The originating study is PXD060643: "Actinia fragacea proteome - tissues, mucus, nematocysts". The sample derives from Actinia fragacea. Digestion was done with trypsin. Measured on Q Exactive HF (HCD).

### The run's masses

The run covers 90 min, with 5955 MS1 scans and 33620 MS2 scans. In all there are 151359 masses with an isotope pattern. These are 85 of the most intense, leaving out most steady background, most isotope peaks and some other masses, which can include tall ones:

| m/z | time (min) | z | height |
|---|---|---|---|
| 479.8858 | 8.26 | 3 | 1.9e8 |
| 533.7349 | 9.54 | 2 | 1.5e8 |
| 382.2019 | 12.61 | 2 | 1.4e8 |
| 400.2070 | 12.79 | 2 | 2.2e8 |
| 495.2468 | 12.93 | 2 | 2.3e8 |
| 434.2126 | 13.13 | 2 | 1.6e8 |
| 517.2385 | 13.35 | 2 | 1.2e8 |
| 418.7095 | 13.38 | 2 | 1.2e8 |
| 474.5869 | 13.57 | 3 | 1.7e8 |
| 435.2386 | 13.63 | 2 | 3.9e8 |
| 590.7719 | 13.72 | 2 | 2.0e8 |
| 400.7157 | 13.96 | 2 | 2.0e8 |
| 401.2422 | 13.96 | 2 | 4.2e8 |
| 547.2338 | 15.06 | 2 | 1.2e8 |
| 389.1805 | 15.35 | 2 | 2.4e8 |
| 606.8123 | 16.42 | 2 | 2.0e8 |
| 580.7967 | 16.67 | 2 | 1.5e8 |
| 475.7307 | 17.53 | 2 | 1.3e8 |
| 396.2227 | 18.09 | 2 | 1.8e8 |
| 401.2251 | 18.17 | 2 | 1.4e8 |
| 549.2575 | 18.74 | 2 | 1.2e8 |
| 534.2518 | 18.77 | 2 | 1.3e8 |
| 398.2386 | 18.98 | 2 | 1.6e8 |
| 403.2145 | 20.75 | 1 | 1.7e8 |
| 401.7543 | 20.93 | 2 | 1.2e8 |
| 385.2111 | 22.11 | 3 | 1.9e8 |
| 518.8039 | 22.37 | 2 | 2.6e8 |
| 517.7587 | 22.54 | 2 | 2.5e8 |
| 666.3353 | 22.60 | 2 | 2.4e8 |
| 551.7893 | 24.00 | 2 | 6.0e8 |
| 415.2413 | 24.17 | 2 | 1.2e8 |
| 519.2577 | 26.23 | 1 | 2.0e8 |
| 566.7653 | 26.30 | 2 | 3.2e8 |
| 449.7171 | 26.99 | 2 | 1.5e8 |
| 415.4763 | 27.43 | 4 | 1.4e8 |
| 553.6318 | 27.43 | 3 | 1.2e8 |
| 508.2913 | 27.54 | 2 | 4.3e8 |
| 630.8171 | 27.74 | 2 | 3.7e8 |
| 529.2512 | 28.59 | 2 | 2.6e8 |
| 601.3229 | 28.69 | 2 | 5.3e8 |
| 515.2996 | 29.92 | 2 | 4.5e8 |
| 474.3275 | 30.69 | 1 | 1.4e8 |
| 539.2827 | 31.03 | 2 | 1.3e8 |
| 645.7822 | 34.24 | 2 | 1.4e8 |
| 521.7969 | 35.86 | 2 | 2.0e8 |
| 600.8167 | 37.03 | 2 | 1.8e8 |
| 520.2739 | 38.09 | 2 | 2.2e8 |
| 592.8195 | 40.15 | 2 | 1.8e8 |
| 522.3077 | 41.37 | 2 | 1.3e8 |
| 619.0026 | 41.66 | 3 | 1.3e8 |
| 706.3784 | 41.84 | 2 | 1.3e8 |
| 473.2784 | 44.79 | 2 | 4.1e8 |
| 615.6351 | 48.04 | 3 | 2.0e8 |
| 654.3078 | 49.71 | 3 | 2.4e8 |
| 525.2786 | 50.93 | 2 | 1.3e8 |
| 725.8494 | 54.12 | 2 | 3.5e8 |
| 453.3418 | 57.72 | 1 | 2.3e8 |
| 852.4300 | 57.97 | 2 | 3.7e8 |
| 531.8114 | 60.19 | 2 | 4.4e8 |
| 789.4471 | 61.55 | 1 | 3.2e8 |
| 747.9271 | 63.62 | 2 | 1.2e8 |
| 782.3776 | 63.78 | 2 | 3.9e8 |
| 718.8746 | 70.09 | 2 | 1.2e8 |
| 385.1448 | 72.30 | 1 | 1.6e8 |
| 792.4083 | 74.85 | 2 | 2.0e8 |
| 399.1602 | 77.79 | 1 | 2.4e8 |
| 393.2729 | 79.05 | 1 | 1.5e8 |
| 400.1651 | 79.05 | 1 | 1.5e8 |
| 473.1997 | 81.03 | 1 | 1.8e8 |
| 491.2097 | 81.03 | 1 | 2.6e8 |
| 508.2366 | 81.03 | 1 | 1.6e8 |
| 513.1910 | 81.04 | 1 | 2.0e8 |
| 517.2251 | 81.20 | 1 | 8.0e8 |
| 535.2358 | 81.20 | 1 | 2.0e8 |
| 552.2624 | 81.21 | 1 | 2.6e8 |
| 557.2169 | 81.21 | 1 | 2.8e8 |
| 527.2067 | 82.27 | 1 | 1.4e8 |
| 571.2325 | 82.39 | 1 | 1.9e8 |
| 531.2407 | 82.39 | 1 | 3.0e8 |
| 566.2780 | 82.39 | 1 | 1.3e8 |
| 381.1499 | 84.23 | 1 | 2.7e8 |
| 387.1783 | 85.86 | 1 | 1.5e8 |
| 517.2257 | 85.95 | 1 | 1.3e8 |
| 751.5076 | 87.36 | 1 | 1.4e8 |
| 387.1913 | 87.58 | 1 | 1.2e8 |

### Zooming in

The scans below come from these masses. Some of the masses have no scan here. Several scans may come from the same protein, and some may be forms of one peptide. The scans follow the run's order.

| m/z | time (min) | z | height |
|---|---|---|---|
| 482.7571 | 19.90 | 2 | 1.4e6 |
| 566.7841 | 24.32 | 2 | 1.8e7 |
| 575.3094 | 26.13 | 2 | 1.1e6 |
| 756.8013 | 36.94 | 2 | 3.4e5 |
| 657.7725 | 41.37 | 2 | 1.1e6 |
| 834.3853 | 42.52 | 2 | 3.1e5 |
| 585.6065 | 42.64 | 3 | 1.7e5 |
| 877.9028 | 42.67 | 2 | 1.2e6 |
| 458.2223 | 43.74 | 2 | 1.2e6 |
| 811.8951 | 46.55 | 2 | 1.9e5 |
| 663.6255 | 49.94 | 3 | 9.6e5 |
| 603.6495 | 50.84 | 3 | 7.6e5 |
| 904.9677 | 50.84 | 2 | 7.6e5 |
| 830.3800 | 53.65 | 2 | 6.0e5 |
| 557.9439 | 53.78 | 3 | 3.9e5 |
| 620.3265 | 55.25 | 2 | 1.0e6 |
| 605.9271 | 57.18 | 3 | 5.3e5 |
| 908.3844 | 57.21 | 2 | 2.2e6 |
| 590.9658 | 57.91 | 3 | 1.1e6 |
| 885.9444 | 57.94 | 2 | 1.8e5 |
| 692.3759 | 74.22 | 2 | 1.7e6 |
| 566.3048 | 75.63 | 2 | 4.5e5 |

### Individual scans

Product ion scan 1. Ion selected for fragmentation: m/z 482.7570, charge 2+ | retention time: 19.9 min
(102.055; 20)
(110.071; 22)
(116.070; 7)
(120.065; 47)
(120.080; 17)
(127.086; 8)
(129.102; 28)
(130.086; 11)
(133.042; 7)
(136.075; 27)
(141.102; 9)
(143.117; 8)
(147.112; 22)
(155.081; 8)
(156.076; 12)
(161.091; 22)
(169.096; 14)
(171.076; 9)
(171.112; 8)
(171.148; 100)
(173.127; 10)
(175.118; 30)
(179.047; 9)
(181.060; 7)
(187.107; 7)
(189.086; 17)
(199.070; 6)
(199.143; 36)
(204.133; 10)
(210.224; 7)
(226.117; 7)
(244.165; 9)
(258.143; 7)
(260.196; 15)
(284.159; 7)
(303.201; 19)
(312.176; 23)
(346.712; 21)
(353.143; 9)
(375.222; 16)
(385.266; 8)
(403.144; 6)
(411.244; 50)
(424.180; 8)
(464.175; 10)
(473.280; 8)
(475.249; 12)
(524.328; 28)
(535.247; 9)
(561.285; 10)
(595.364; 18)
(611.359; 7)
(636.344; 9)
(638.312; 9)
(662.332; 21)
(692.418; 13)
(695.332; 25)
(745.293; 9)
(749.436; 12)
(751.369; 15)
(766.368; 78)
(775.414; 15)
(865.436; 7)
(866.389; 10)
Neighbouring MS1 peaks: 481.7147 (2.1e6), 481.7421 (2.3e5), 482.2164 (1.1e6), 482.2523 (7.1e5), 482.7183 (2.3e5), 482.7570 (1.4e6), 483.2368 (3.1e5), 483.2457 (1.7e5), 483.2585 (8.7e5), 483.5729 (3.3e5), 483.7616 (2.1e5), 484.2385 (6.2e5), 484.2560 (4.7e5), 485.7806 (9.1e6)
Putative IDs: unidentified

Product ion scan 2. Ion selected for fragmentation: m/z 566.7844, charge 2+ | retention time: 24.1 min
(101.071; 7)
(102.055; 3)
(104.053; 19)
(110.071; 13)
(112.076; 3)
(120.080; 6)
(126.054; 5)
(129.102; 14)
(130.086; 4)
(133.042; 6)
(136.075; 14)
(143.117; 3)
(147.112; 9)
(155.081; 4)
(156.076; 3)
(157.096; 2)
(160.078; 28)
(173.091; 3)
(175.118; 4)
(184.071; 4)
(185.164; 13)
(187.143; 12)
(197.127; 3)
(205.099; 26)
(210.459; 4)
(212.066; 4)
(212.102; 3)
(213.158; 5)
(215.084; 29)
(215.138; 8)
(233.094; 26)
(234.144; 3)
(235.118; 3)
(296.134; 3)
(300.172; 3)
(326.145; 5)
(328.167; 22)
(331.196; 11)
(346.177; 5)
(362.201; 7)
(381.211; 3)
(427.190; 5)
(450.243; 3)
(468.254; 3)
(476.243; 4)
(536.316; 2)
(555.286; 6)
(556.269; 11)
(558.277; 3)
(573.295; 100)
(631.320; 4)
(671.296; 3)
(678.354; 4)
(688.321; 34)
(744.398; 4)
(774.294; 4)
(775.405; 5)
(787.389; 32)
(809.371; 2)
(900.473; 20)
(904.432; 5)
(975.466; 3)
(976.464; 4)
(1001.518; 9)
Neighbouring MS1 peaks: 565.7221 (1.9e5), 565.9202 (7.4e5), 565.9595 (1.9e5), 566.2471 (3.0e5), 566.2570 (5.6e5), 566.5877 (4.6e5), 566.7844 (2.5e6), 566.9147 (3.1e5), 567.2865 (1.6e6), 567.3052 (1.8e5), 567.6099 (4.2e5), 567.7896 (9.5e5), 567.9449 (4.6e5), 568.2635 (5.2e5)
Putative IDs:
1. MTIVDPNNTK (high, 99%)
Fragment assignments: imm M (104.053), y1-H2O (129.102), y1-NH3 (130.086), y1 (147.112), internal-IV-CO (185.164), internal-TI-CO (187.143), internal-TI-H2O (197.127), a2 (205.099), internal-PN (212.102), internal-IV (213.158), b2-H2O (215.084), internal-TI (215.138), b2 (233.094), internal-PNN (326.145), b3-H2O (328.167), b3 (346.177), y3 (362.201), internal-PNNT (427.190), y4 (476.243), y5-H2O (555.286), y5-NH3 (556.269), y5 (573.295), y6-NH3 (671.296), y6 (688.321), y7 (787.389), y8 (900.473), y9 (1001.518)

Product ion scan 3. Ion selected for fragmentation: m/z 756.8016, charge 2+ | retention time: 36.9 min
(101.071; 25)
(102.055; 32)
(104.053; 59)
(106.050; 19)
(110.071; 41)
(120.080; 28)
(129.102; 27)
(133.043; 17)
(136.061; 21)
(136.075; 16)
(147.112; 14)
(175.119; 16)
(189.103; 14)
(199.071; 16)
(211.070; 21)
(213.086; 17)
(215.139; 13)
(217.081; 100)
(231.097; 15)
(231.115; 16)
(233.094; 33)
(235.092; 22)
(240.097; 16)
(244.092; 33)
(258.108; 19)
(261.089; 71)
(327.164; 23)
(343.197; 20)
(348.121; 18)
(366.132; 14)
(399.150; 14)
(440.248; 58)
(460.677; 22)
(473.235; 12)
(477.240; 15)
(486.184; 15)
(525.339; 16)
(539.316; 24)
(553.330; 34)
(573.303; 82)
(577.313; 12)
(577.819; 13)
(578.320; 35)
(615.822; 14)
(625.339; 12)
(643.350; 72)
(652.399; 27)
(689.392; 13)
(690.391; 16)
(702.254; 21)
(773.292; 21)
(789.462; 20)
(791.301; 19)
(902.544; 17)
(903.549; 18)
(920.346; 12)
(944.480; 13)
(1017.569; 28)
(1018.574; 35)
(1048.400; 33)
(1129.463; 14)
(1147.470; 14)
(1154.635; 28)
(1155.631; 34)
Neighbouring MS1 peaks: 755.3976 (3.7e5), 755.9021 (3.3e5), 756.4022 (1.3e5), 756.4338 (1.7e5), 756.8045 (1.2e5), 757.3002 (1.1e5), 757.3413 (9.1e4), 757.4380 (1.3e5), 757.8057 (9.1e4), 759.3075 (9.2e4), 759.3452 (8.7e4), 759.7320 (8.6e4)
Putative IDs:
1. ETADSDTAEQVMES (high, 99%)
Fragment assignments: imm Q (101.071), a1 (102.055), imm M (104.053), y1 (106.050), b2-H2O (213.086), y2-H2O (217.081), b2 (231.097), y2 (235.092), y3-H2O (348.121), y3 (366.132), b4-H2O (399.150), b5-H2O (486.184), b7-H2O (702.254), b8-H2O (773.292), b8 (791.301), b9 (920.346), b10 (1048.400), b11-H2O (1129.463), b11 (1147.470)

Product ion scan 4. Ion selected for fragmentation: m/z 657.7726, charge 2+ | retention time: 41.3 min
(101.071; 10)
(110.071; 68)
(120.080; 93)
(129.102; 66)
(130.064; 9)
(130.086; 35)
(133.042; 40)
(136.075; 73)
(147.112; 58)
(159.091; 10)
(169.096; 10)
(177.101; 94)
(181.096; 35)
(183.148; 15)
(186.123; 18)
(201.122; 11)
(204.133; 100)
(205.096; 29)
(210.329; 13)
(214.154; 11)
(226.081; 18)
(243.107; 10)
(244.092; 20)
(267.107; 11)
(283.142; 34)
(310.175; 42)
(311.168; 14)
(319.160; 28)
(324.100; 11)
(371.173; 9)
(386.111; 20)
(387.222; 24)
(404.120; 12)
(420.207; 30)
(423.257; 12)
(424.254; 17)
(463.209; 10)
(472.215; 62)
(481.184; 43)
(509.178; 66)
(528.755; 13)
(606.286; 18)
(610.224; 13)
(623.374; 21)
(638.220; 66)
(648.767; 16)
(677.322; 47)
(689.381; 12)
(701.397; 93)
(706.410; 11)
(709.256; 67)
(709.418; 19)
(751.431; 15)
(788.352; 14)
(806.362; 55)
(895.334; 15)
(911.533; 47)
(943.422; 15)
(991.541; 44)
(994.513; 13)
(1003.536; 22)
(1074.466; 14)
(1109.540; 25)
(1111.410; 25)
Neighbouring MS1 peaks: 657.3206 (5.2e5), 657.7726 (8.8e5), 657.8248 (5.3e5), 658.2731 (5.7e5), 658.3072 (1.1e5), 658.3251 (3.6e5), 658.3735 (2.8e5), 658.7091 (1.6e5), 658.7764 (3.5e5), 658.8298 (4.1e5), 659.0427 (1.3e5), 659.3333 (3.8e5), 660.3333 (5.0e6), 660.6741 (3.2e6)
Putative IDs:
1. C[Pyro-carbamidomethyl]DIHEAWTDGK (medium, 75%)
Fragment assignments: imm H (110.071), y1-H2O (129.102), y1-NH3 (130.086), y1 (147.112), imm W (159.091), y2-H2O (186.123), y2 (204.133), internal-HE (267.107), y3 (319.160), y4 (420.207), y8-H2O 2+ (463.209), y8 2+ (472.215), a4 (481.184), b4 (509.178), y9 2+ (528.755), y5 (606.286), a5 (610.224), b5 (638.220), precursor-H2O 2+ (648.767), y6 (677.322), b6 (709.256), y7-H2O (788.352), y7 (806.362), b7 (895.334), y8 (943.422), b9 (1111.410)

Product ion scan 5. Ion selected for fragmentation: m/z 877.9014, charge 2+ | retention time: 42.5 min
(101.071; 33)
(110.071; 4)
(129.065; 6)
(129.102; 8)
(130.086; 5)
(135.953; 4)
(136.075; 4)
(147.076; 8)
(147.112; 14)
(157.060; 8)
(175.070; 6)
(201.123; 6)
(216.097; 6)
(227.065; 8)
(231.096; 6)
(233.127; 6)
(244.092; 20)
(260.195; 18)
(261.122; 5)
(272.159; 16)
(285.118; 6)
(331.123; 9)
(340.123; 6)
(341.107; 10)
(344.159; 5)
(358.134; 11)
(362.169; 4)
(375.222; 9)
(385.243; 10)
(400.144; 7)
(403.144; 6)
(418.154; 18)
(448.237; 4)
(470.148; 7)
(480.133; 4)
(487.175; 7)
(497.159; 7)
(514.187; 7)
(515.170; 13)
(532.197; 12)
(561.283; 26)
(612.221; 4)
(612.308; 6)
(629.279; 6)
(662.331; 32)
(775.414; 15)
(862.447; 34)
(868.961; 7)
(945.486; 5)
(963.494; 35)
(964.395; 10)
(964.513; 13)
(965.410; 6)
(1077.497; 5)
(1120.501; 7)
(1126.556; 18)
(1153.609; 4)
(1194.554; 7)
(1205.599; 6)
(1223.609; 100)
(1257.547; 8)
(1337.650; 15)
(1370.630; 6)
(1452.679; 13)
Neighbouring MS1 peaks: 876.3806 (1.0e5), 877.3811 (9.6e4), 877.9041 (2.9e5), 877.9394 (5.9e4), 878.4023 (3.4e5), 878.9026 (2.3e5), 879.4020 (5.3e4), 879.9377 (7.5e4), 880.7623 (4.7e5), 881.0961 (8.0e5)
Putative IDs:
1. SSQDNPYTSLTGEDIK (high, 99%)
Fragment assignments: imm Q (101.071), y1-H2O (129.102), y1-NH3 (130.086), imm Y (136.075), a2 (147.076), y1 (147.112), b2-H2O (157.060), b2 (175.070), internal-SL (201.123), internal-SQ (216.097), internal-PY-CO (233.127), internal-QD (244.092), y2 (260.195), internal-PY (261.122), internal-LTG (272.159), b3-H2O (285.118), internal-SQD (331.123), internal-PYT-H2O (344.159), internal-QDN (358.134), internal-PYT (362.169), y3 (375.222), b4-H2O (400.144), internal-TGED (403.144), b4 (418.154), b5-H2O (514.187), b5-NH3 (515.170), b5 (532.197), y5 (561.283), b6-NH3 (612.221), y11 2+ (612.308), y6 (662.331), y7 (775.414), y8 (862.447), y9-H2O (945.486), y9 (963.494), y10 (1126.556), y11-H2O (1205.599), y11 (1223.609), y12 (1337.650), y13 (1452.679)

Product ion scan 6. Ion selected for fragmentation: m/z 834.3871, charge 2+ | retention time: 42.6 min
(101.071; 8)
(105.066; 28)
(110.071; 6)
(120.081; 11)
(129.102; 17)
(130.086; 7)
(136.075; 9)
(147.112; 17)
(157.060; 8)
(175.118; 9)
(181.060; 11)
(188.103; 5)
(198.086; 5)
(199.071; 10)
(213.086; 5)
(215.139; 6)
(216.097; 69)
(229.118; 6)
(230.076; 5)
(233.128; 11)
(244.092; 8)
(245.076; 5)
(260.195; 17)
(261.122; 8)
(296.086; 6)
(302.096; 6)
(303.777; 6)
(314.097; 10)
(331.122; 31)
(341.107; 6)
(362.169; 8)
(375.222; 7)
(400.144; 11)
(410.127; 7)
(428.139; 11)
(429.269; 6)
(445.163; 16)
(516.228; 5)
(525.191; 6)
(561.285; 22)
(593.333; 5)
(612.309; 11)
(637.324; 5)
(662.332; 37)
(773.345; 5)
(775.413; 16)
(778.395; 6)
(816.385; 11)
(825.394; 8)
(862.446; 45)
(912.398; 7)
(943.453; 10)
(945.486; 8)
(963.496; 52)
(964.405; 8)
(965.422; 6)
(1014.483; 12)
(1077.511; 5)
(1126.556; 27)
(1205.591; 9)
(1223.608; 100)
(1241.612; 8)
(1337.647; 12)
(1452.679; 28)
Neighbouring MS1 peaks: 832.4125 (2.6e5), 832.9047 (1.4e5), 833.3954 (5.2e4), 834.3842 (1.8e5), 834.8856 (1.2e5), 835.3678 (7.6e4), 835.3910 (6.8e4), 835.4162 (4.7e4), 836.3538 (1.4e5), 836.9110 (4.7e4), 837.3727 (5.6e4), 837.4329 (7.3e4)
Against scan 5, the neutral mass is about 87.03 Da lighter. The peaks in common include that scan's y7, y8, y9, y10, y11, y11 2+, y12 and y13. Moved by the same mass: scan 5's b4 to 331.122 (b3 here), b5 to 445.163 (b4 here).
Putative IDs:
1. SQDNPYTSLTGEDIK (high, 99%)
Fragment assignments: imm Q (101.071), y1-H2O (129.102), y1-NH3 (130.086), imm Y (136.075), y1 (147.112), a2 (188.103), b2-H2O (198.086), b2-NH3 (199.071), internal-LT (215.139), b2 (216.097), internal-DI (229.118), internal-DN (230.076), internal-PY-CO (233.128), internal-QD (244.092), internal-ED (245.076), y2 (260.195), internal-PY (261.122), internal-GED (302.096), b3-NH3 (314.097), b3 (331.122), internal-PYT (362.169), y3 (375.222), b4-NH3 (428.139), b4 (445.163), b5-NH3 (525.191), y5 (561.285), y11 2+ (612.309), y6 (662.332), y7 (775.413), y8 (862.446), y9-H2O (945.486), y9 (963.496), y10 (1126.556), y11-H2O (1205.591), y11 (1223.608), y12 (1337.647), y13 (1452.679)

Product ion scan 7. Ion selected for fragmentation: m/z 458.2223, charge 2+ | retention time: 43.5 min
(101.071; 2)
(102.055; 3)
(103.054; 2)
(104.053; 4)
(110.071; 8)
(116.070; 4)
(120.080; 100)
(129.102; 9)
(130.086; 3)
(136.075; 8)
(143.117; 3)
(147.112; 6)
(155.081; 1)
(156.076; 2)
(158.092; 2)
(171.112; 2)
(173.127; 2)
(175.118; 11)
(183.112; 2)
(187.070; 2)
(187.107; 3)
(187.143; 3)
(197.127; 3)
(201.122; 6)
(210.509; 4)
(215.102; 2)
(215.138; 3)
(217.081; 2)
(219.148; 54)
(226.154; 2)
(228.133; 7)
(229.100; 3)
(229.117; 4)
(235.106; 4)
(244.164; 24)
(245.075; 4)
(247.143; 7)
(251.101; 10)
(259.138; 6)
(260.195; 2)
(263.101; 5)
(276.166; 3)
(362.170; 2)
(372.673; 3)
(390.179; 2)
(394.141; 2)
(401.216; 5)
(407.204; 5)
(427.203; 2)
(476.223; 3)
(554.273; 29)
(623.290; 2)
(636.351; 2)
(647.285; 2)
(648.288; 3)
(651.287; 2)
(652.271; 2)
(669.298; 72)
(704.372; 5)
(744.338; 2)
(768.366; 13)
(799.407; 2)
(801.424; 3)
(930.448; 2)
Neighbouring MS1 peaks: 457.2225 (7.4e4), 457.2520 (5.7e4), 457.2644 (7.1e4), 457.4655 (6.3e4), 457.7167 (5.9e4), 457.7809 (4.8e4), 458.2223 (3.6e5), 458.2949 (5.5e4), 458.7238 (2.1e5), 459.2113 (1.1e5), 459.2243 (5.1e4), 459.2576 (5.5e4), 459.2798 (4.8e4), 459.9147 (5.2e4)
Putative IDs:
1. FVDFMTR (high, 99%)
Fragment assignments: imm M (104.053), imm F (120.080), y1-NH3 (158.092), y1 (175.118), internal-VD-CO (187.107), internal-VD (215.102), a2 (219.148), internal-DF-CO (235.106), b2 (247.143), y2-NH3 (259.138), internal-DF (263.101), y2 (276.166), b3 (362.170), y3-NH3 (390.179), internal-DFM (394.141), y3 (407.204), y4 (554.273), y5-H2O (651.287), y5-NH3 (652.271), y5 (669.298), y6 (768.366)

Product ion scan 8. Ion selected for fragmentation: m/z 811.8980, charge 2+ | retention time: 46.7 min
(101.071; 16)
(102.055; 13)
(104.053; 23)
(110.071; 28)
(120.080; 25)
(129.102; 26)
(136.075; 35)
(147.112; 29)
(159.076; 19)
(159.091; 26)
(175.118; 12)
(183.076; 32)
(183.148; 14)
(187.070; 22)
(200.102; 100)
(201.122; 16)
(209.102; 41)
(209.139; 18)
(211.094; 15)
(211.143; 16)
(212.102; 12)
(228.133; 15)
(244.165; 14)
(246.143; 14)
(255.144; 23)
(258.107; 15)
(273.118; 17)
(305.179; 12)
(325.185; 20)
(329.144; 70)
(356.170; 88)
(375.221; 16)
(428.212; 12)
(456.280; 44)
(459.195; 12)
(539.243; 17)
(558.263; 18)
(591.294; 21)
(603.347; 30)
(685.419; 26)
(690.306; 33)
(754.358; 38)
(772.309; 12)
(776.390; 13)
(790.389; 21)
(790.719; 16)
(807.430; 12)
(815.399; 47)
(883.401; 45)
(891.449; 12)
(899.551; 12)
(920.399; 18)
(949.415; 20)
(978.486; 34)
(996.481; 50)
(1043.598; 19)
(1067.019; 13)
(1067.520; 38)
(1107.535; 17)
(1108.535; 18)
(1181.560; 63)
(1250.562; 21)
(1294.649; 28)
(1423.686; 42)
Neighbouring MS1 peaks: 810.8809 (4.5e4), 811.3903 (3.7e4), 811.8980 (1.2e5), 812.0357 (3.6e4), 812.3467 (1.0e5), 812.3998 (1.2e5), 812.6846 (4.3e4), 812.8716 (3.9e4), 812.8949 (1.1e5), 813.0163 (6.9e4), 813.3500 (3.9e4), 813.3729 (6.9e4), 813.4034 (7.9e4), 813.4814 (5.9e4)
Putative IDs:
1. AQELNALEYSEIDK (high, 99%)
Fragment assignments: imm Q (101.071), imm E (102.055), y1-H2O (129.102), imm Y (136.075), y1 (147.112), b2-NH3 (183.076), b2 (200.102), internal-LN (228.133), internal-QE (258.107), b3 (329.144), y3 (375.221), internal-ELNA (428.212), b5-NH3 (539.243), y5 (591.294), y6 (754.358), y7 (883.401), y8 (996.481), y9 (1067.520), y10 (1181.560), y11 (1294.649), y12 (1423.686)

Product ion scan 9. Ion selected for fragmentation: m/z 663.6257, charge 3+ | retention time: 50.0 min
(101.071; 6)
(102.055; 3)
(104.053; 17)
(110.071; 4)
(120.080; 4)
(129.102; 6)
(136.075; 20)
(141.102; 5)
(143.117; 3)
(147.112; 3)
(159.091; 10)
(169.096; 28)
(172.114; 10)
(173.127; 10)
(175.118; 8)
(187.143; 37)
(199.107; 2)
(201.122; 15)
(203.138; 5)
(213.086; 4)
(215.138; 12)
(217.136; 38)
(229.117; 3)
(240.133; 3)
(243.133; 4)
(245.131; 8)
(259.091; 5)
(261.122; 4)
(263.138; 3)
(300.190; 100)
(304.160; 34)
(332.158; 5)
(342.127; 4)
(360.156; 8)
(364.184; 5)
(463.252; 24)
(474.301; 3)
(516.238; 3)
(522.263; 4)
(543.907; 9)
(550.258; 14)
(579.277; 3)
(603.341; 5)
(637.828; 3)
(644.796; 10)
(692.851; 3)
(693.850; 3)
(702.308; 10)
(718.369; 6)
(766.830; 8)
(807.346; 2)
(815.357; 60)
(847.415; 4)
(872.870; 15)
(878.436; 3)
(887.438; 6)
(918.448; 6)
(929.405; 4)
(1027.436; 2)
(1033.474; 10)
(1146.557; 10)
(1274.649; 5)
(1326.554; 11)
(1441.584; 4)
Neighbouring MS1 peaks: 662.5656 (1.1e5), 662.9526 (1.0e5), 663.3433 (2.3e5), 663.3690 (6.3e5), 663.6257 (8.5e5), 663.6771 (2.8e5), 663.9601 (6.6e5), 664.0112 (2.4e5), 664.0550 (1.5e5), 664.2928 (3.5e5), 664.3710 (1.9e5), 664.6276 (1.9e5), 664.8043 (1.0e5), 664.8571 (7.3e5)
Putative IDs: no confident match

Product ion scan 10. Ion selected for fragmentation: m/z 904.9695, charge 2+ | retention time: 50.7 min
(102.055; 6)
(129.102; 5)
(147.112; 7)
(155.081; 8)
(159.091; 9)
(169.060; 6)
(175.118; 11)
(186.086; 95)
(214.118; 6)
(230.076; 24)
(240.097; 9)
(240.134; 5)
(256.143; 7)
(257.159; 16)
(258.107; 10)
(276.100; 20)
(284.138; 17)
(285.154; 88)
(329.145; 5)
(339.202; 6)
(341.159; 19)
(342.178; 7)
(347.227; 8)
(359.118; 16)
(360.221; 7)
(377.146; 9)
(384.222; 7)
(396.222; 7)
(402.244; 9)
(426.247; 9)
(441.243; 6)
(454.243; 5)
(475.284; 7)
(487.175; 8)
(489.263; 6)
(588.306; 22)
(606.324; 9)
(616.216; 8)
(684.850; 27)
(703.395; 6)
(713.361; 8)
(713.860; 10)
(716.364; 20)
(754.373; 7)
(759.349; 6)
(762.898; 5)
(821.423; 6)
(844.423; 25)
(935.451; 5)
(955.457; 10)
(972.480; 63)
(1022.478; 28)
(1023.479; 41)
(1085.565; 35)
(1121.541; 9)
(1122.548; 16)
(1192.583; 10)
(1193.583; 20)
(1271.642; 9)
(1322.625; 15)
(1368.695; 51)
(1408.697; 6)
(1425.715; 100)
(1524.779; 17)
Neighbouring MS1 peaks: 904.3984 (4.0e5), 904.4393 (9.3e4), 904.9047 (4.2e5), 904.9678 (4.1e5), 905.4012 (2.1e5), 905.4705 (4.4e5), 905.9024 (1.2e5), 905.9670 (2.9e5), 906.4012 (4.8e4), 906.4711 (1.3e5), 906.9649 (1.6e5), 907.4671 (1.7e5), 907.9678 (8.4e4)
Putative IDs:
1. ANVVGPWIQQQGENLR (high, 99%)
Fragment assignments: imm E (102.055), internal-GP (155.081), imm W (159.091), b2-NH3 (169.060), y1 (175.118), b2 (186.086), internal-NV (214.118), internal-PW-CO (256.143), a3 (257.159), internal-PW (284.138), b3 (285.154), internal-GPW (341.159), b4 (384.222), y3 (402.244), b5 (441.243), internal-GPWI (454.243), y5 (588.306), y11 2+ (684.850), y12 2+ (713.361), y12 2+ M+1 (713.860), y6 (716.364), y13 2+ (762.898), y7 (844.423), y8-NH3 (955.457), y8 (972.480), y9 (1085.565), y10 (1271.642), y11 (1368.695), y12-NH3 (1408.697), y12 (1425.715), y13 (1524.779)
Apparently also in the isolation window: NDEQEAVSDDVMQSLK/2 at m/z 904.40, with y1 (147.112), b2 (230.076), y3 (347.227), b3 (359.118), y4 (475.284), b4 (487.175), y5 (606.324), b5 (616.216), y8 (935.451), y9 (1022.478), y10 (1121.541), y11 (1192.583)

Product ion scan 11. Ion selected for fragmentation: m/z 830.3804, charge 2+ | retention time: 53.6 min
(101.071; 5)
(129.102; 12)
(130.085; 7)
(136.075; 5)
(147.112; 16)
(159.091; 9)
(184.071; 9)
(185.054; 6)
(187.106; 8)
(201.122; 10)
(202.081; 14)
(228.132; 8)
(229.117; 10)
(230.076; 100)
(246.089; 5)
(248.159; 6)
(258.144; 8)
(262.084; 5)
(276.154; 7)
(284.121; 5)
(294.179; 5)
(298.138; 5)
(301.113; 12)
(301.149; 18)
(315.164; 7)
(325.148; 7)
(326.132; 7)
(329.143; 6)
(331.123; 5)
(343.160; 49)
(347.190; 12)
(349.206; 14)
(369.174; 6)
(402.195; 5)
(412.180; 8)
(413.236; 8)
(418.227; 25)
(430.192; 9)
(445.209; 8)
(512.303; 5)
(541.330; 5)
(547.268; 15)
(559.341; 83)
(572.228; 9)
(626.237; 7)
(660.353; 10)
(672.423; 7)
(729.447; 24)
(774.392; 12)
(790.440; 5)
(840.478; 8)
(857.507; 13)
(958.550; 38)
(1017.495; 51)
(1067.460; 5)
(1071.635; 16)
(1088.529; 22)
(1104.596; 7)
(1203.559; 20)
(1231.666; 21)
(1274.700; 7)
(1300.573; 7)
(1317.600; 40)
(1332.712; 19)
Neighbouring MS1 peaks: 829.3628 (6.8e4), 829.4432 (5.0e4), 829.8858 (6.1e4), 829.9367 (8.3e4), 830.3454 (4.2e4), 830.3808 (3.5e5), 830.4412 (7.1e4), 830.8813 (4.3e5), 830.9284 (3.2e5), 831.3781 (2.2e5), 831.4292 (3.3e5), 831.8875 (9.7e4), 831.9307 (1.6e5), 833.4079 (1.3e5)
Putative IDs:
1. NDINDAWGNLEAAEK (high, 99%)
Fragment assignments: y1-H2O (129.102), y1-NH3 (130.085), y1 (147.112), imm W (159.091), internal-DI-CO (201.122), a2 (202.081), internal-IN (228.132), internal-DI (229.117), b2 (230.076), y2-H2O (258.144), y2 (276.154), internal-NDA (301.113), a3 (315.164), b3-H2O (325.148), b3-NH3 (326.132), b3 (343.160), y3 (347.190), y4 (418.227), y5 (547.268), b5 (572.228), b6-NH3 (626.237), y6 (660.353), y7 (774.392), y9 (1017.495), y10 (1088.529), y11 (1203.559), y12-NH3 (1300.573), y12 (1317.600)

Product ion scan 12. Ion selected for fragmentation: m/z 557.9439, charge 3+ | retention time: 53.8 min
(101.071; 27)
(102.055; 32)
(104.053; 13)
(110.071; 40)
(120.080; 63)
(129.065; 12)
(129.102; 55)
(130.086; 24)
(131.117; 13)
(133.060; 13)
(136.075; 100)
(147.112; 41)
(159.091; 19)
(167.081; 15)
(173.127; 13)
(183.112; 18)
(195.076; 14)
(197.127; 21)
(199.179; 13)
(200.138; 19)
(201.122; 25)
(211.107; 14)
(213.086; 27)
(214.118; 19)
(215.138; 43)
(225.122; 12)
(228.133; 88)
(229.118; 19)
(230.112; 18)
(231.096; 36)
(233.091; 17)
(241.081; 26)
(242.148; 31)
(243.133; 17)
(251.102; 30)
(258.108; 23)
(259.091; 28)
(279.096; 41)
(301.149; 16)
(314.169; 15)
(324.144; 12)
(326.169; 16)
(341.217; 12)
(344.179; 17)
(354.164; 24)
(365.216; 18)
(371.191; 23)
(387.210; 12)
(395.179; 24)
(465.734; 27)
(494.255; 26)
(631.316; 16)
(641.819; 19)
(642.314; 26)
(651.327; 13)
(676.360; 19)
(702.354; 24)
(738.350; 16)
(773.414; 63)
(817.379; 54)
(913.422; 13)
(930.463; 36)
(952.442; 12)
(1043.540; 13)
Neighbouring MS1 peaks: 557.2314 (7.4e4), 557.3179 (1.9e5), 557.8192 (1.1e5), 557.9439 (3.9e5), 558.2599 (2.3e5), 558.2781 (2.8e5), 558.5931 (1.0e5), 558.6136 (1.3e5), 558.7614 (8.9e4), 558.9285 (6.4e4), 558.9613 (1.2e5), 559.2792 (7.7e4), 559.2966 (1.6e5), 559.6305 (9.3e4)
Putative IDs:
1. EEIQELLDAHEAFK (high, 99%)
Fragment assignments: imm Q (101.071), a1 (102.055), imm H (110.071), imm F (120.080), y1-H2O (129.102), y1-NH3 (130.086), y1 (147.112), y3 2+ (183.112), a2 (231.096), b2-H2O (241.081), b2 (259.091), a3 (344.179), b3-H2O (354.164), y3 (365.216), internal-EIQ (371.191), y8 2+ (465.734), y4 (494.255), y5 (631.316), y11-H2O 2+ (641.819), y11-NH3 2+ (642.314), y6 (702.354), y7 (817.379), y8 (930.463), y9 (1043.540)

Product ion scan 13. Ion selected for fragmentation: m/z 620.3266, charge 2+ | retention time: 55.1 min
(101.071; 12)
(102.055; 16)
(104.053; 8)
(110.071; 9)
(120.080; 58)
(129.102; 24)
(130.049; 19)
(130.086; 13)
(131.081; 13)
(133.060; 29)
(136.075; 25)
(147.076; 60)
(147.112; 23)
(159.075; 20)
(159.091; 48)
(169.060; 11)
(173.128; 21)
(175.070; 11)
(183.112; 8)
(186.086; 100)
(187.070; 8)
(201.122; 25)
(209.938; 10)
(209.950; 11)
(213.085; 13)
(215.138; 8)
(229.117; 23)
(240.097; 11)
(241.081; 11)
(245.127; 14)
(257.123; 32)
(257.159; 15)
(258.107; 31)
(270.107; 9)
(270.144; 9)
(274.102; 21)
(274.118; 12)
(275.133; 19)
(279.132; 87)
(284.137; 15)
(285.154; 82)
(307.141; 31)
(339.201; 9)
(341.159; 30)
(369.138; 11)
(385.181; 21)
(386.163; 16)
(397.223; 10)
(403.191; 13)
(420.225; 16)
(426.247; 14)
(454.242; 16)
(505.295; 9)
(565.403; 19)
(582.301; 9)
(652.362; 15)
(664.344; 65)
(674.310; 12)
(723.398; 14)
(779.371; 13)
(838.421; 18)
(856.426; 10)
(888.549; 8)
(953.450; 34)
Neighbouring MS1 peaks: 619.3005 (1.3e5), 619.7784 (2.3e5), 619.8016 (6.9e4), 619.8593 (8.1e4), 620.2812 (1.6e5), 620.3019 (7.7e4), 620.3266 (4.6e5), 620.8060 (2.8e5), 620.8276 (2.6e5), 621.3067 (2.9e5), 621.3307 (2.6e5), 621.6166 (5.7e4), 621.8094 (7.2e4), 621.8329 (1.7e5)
Relative to scan 10, the neutral mass is about 569.29 Da lighter. Recurring here: that scan's b2 and b3. Moved by the same mass: that scan's y6 to 147.076 (y1 here), y7 to 275.133 (y2 here), y8 to 403.191 (y3 here), y12 to 856.426 (y7 here).
Putative IDs:
1. ANVVGPWIQQQ (high, 99%)
Fragment assignments: imm Q (101.071), y1-NH3 (130.049), y1 (147.076), imm W (159.091), b2-NH3 (169.060), b2 (186.086), y2-H2O (257.123), a3 (257.159), y2-NH3 (258.107), y2 (275.133), b3 (285.154), internal-GPW (341.159), y3-H2O (385.181), y3-NH3 (386.163), internal-PWI (397.223), y3 (403.191), internal-GPWI (454.242), y7 (856.426)

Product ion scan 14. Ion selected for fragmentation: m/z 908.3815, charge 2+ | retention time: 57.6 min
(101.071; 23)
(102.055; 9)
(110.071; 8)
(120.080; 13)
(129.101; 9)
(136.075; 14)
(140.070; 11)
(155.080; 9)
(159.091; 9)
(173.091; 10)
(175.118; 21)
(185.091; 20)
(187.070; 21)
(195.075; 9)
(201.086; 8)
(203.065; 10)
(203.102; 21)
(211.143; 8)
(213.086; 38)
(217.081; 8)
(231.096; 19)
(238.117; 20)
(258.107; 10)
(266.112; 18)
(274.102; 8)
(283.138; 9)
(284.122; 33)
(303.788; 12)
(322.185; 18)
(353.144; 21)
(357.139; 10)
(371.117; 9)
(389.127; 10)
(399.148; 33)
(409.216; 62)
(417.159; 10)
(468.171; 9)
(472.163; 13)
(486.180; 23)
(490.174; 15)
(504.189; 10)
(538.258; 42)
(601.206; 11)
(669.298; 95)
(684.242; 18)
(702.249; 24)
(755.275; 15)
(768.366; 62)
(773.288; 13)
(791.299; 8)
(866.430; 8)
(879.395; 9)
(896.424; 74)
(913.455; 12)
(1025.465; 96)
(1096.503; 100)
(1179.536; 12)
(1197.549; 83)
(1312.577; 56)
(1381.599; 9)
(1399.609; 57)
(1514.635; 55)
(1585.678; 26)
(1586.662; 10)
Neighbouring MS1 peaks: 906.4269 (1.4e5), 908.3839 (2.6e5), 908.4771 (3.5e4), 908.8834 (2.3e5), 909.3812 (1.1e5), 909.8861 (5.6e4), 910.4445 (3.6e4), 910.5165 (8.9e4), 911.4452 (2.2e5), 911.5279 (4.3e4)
Compared with scan 3, the neutral mass is about 303.16 Da heavier. Shared peaks include scan 3's b2 and b8. Shifted by that mass: that scan's y1 to 409.216 (y3 here), y2 to 538.258 (y4 here), y3 to 669.298 (y5 here).
Putative IDs:
1. ETADSDTAEQVMESFR (high, 99%)
Fragment assignments: imm Q (101.071), a1 (102.055), imm F (120.080), internal-TA-H2O (155.080), internal-TA (173.091), y1 (175.118), internal-AD (187.070), internal-AE (201.086), internal-DS (203.065), a2 (203.102), b2-H2O (213.086), internal-DT (217.081), b2 (231.096), internal-EQ (258.107), internal-ADS (274.102), b3-H2O (284.122), y2 (322.185), internal-ADSD (389.127), b4-H2O (399.148), y3 (409.216), b4 (417.159), b5-H2O (486.180), b5 (504.189), y4 (538.258), b6-H2O (601.206), y5 (669.298), b7-H2O (702.249), y6 (768.366), b8-H2O (773.288), b8 (791.299), y7-NH3 (879.395), y7 (896.424), y8 (1025.465), y9 (1096.503), y10-H2O (1179.536), y10 (1197.549), y11 (1312.577), y12-H2O (1381.599), y12 (1399.609), y13 (1514.635), y14 (1585.678)

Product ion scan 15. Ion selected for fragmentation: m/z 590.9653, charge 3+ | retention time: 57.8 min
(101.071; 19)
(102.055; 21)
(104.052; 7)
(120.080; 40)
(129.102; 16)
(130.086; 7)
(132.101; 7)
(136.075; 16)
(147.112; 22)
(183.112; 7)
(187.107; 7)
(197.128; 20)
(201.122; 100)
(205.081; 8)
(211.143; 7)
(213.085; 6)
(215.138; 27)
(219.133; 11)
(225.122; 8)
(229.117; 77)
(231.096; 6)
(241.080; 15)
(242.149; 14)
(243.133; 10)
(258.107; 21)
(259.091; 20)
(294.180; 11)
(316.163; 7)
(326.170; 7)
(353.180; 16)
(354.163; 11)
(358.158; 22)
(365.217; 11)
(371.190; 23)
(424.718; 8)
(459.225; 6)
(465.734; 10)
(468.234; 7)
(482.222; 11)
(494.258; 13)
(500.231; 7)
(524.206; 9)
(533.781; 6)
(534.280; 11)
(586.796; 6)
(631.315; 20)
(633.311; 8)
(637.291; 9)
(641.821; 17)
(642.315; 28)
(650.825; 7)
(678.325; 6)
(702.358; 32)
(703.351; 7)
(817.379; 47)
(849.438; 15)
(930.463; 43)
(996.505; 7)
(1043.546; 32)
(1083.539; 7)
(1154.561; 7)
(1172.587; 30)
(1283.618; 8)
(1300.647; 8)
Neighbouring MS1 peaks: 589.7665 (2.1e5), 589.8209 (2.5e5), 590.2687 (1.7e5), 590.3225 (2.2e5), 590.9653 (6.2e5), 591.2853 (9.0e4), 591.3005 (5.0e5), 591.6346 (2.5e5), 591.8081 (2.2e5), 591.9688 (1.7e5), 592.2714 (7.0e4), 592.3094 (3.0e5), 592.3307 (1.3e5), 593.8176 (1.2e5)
Against scan 12, the neutral mass is about 99.06 Da heavier. The peaks in common include scan 12's y3 2+, y4, y5, y6, y7, y8, y8 2+ and y9. Moved by the same mass: scan 12's b2 to 358.158 (b3 here).
Putative IDs:
1. VEEIQELLDAHEAFK (high, 99%)
Fragment assignments: imm Q (101.071), imm E (102.055), imm F (120.080), y1-H2O (129.102), y1-NH3 (130.086), y1 (147.112), y3 2+ (183.112), a2 (201.122), internal-EI-CO (215.138), internal-EI-H2O (225.122), b2 (229.117), internal-EE-CO (231.096), internal-EE-H2O (241.080), internal-IQ (242.149), internal-EI (243.133), internal-QE (258.107), internal-EE (259.091), y2 (294.180), y5 2+ (316.163), internal-EIQ-H2O (353.180), b3 (358.158), y3 (365.217), internal-EIQ (371.190), y8 2+ (465.734), y4 (494.258), internal-EEIQ (500.231), y10 2+ (586.796), y5 (631.315), y11-H2O 2+ (641.821), y11-NH3 2+ (642.315), y11 2+ (650.825), y6 (702.358), y7 (817.379), y8 (930.463), y9 (1043.546), y10 (1172.587), y11-NH3 (1283.618), y11 (1300.647)

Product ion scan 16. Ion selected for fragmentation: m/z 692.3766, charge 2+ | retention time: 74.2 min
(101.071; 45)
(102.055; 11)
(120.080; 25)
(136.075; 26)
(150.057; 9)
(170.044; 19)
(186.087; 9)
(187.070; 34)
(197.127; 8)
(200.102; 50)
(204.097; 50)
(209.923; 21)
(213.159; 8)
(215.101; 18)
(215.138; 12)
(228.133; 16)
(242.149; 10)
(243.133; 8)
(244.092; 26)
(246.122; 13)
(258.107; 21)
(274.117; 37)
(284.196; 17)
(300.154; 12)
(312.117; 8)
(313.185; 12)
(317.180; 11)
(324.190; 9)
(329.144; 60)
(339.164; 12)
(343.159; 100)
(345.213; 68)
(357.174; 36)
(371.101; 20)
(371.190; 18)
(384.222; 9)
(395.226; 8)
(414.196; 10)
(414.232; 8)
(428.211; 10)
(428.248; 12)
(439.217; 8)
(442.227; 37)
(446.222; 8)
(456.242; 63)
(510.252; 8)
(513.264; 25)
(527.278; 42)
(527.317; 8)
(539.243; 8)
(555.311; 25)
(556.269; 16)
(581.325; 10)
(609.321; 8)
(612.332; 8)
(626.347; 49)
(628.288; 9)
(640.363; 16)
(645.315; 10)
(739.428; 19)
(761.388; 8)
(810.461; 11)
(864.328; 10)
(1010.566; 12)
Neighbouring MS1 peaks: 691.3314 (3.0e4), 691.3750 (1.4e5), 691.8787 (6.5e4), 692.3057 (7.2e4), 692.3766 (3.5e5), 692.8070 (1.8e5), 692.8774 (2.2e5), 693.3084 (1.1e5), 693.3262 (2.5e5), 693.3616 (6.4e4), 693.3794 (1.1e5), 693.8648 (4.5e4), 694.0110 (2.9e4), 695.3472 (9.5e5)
Putative IDs:
1. VDQIVAIAQELNA (high, 99%)
Fragment assignments: imm Q (101.071), imm E (102.055), y2-H2O (186.087), y2-NH3 (187.070), y2 (204.097), b2 (215.101), internal-IVA (284.196), y3-NH3 (300.154), internal-IAQ (313.185), y3 (317.180), internal-AQE (329.144), b3 (343.159), internal-DQI (357.174), internal-QEL (371.190), internal-AIAQ (384.222), y4-H2O (428.211), a4 (428.248), b4-NH3 (439.217), internal-IAQE (442.227), y4 (446.222), b4 (456.242), a5 (527.317), b5 (555.311), y5-H2O (556.269), b6-NH3 (609.321), b6 (626.347), y6-NH3 (628.288), y6 (645.315), b7 (739.428), b8 (810.461)

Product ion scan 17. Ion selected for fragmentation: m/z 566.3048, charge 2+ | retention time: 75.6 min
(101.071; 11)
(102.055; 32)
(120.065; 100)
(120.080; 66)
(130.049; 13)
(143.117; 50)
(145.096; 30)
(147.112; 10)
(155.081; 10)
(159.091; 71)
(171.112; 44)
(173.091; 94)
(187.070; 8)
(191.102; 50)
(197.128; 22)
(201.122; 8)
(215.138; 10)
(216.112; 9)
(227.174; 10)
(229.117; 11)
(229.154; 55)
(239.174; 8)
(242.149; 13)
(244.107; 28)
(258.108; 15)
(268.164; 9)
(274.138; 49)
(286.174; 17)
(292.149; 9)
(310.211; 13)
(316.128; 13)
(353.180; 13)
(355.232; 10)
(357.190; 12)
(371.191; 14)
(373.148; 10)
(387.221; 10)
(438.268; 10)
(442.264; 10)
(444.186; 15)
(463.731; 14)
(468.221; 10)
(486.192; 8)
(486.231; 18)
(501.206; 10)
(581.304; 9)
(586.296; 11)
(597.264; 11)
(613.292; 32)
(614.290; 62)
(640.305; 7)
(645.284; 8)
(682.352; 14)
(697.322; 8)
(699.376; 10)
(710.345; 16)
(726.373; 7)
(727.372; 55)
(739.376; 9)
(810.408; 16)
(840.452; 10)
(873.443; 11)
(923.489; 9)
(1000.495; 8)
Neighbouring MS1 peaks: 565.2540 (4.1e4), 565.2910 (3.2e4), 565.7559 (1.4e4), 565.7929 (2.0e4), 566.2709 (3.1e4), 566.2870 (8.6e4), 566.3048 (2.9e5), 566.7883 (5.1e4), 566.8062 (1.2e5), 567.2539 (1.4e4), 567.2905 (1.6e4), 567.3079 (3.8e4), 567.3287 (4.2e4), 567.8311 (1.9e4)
Putative IDs:
1. IGWEQLLTAT (high, 99%)
Fragment assignments: imm Q (101.071), y1-H2O (102.055), y1 (120.065), a2 (143.117), imm W (159.091), b2 (171.112), y2-H2O (173.091), y2 (191.102), internal-LT-H2O (197.128), internal-LT (215.138), internal-GW-CO (216.112), internal-LL (227.174), internal-QL (242.149), internal-GW (244.107), internal-EQ (258.108), internal-LTA-H2O (268.164), y3-H2O (274.138), internal-LTA (286.174), y3 (292.149), internal-WE (316.128), internal-EQL-H2O (353.180), internal-QLL (355.232), b3 (357.190), internal-EQL (371.191), internal-GWE (373.148), y4-H2O (387.221), internal-WEQ (444.186), b4-H2O (468.221), b4 (486.231), internal-GWEQ (501.206), a5 (586.296), b5-NH3 (597.264), b5 (614.290), a6 (699.376), b6-NH3 (710.345), b6 (727.372), b7 (840.452), b8-H2O (923.489), y9-H2O (1000.495)

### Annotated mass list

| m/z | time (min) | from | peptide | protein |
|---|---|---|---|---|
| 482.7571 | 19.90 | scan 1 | unassigned | - |
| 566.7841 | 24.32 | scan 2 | MTIVDPNNTK | Alpha-actinin-1-like (A0A6P8HXB0) |
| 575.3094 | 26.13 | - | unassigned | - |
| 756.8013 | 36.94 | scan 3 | ETADSDTAEQVMES | Alpha-actinin-1-like (A0A6P8HXB0) |
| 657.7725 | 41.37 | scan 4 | C[Pyro-carbamidomethyl]DIHEAWTDGK (uncertain) | Alpha-actinin-1-like (A0A6P8HXB0), if the peptide is right |
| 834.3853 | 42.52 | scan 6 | SQDNPYTSLTGEDIK | Alpha-actinin-1-like (A0A6P8HXB0) |
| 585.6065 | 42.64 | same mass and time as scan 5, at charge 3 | SSQDNPYTSLTGEDIK | Alpha-actinin-1-like (A0A6P8HXB0) |
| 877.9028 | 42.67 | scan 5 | SSQDNPYTSLTGEDIK | Alpha-actinin-1-like (A0A6P8HXB0) |
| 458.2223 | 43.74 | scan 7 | FVDFMTR | Alpha-actinin-1-like (A0A6P8HXB0) |
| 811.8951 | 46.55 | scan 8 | AQELNALEYSEIDK | Alpha-actinin-1-like (A0A6P8HXB0) |
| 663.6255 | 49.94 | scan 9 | unassigned | - |
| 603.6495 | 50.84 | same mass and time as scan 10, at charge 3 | ANVVGPWIQQQGENLR | Alpha-actinin-1-like (A0A6P8HXB0) |
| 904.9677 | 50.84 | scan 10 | ANVVGPWIQQQGENLR | Alpha-actinin-1-like (A0A6P8HXB0) |
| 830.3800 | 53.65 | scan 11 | NDINDAWGNLEAAEK | Alpha-actinin-1-like (A0A6P8HXB0) |
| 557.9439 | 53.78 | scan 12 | EEIQELLDAHEAFK | Alpha-actinin-1-like (A0A6P8HXB0) |
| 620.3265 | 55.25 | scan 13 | ANVVGPWIQQQ | Alpha-actinin-1-like (A0A6P8HXB0) |
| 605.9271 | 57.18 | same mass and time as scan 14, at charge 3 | ETADSDTAEQVMESFR | Alpha-actinin-1-like (A0A6P8HXB0) |
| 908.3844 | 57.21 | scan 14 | ETADSDTAEQVMESFR | Alpha-actinin-1-like (A0A6P8HXB0) |
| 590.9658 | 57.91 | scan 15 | VEEIQELLDAHEAFK | Alpha-actinin-1-like (A0A6P8HXB0) |
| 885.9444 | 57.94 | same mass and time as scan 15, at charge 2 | VEEIQELLDAHEAFK | Alpha-actinin-1-like (A0A6P8HXB0) |
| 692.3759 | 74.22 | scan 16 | VDQIVAIAQELNA | Alpha-actinin-1-like (A0A6P8HXB0) |
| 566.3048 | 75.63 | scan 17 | IGWEQLLTAT | Alpha-actinin-1-like (A0A6P8HXB0) |

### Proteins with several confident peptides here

- Scans 2, 3, 5, 6, 7, 8, 10, 11, 12, 13, 14, 15, 16 and 17: 14 peptides of Alpha-actinin-1-like (LOC116297027, A0A6P8HXB0, Actinia tenebrosa). These scans cover residues 357-371, 446-466, 536-550, 574-589, 627-642, 703-712, 784-793 and 800-822 of its 880 residues. Scan 4 may belong here too.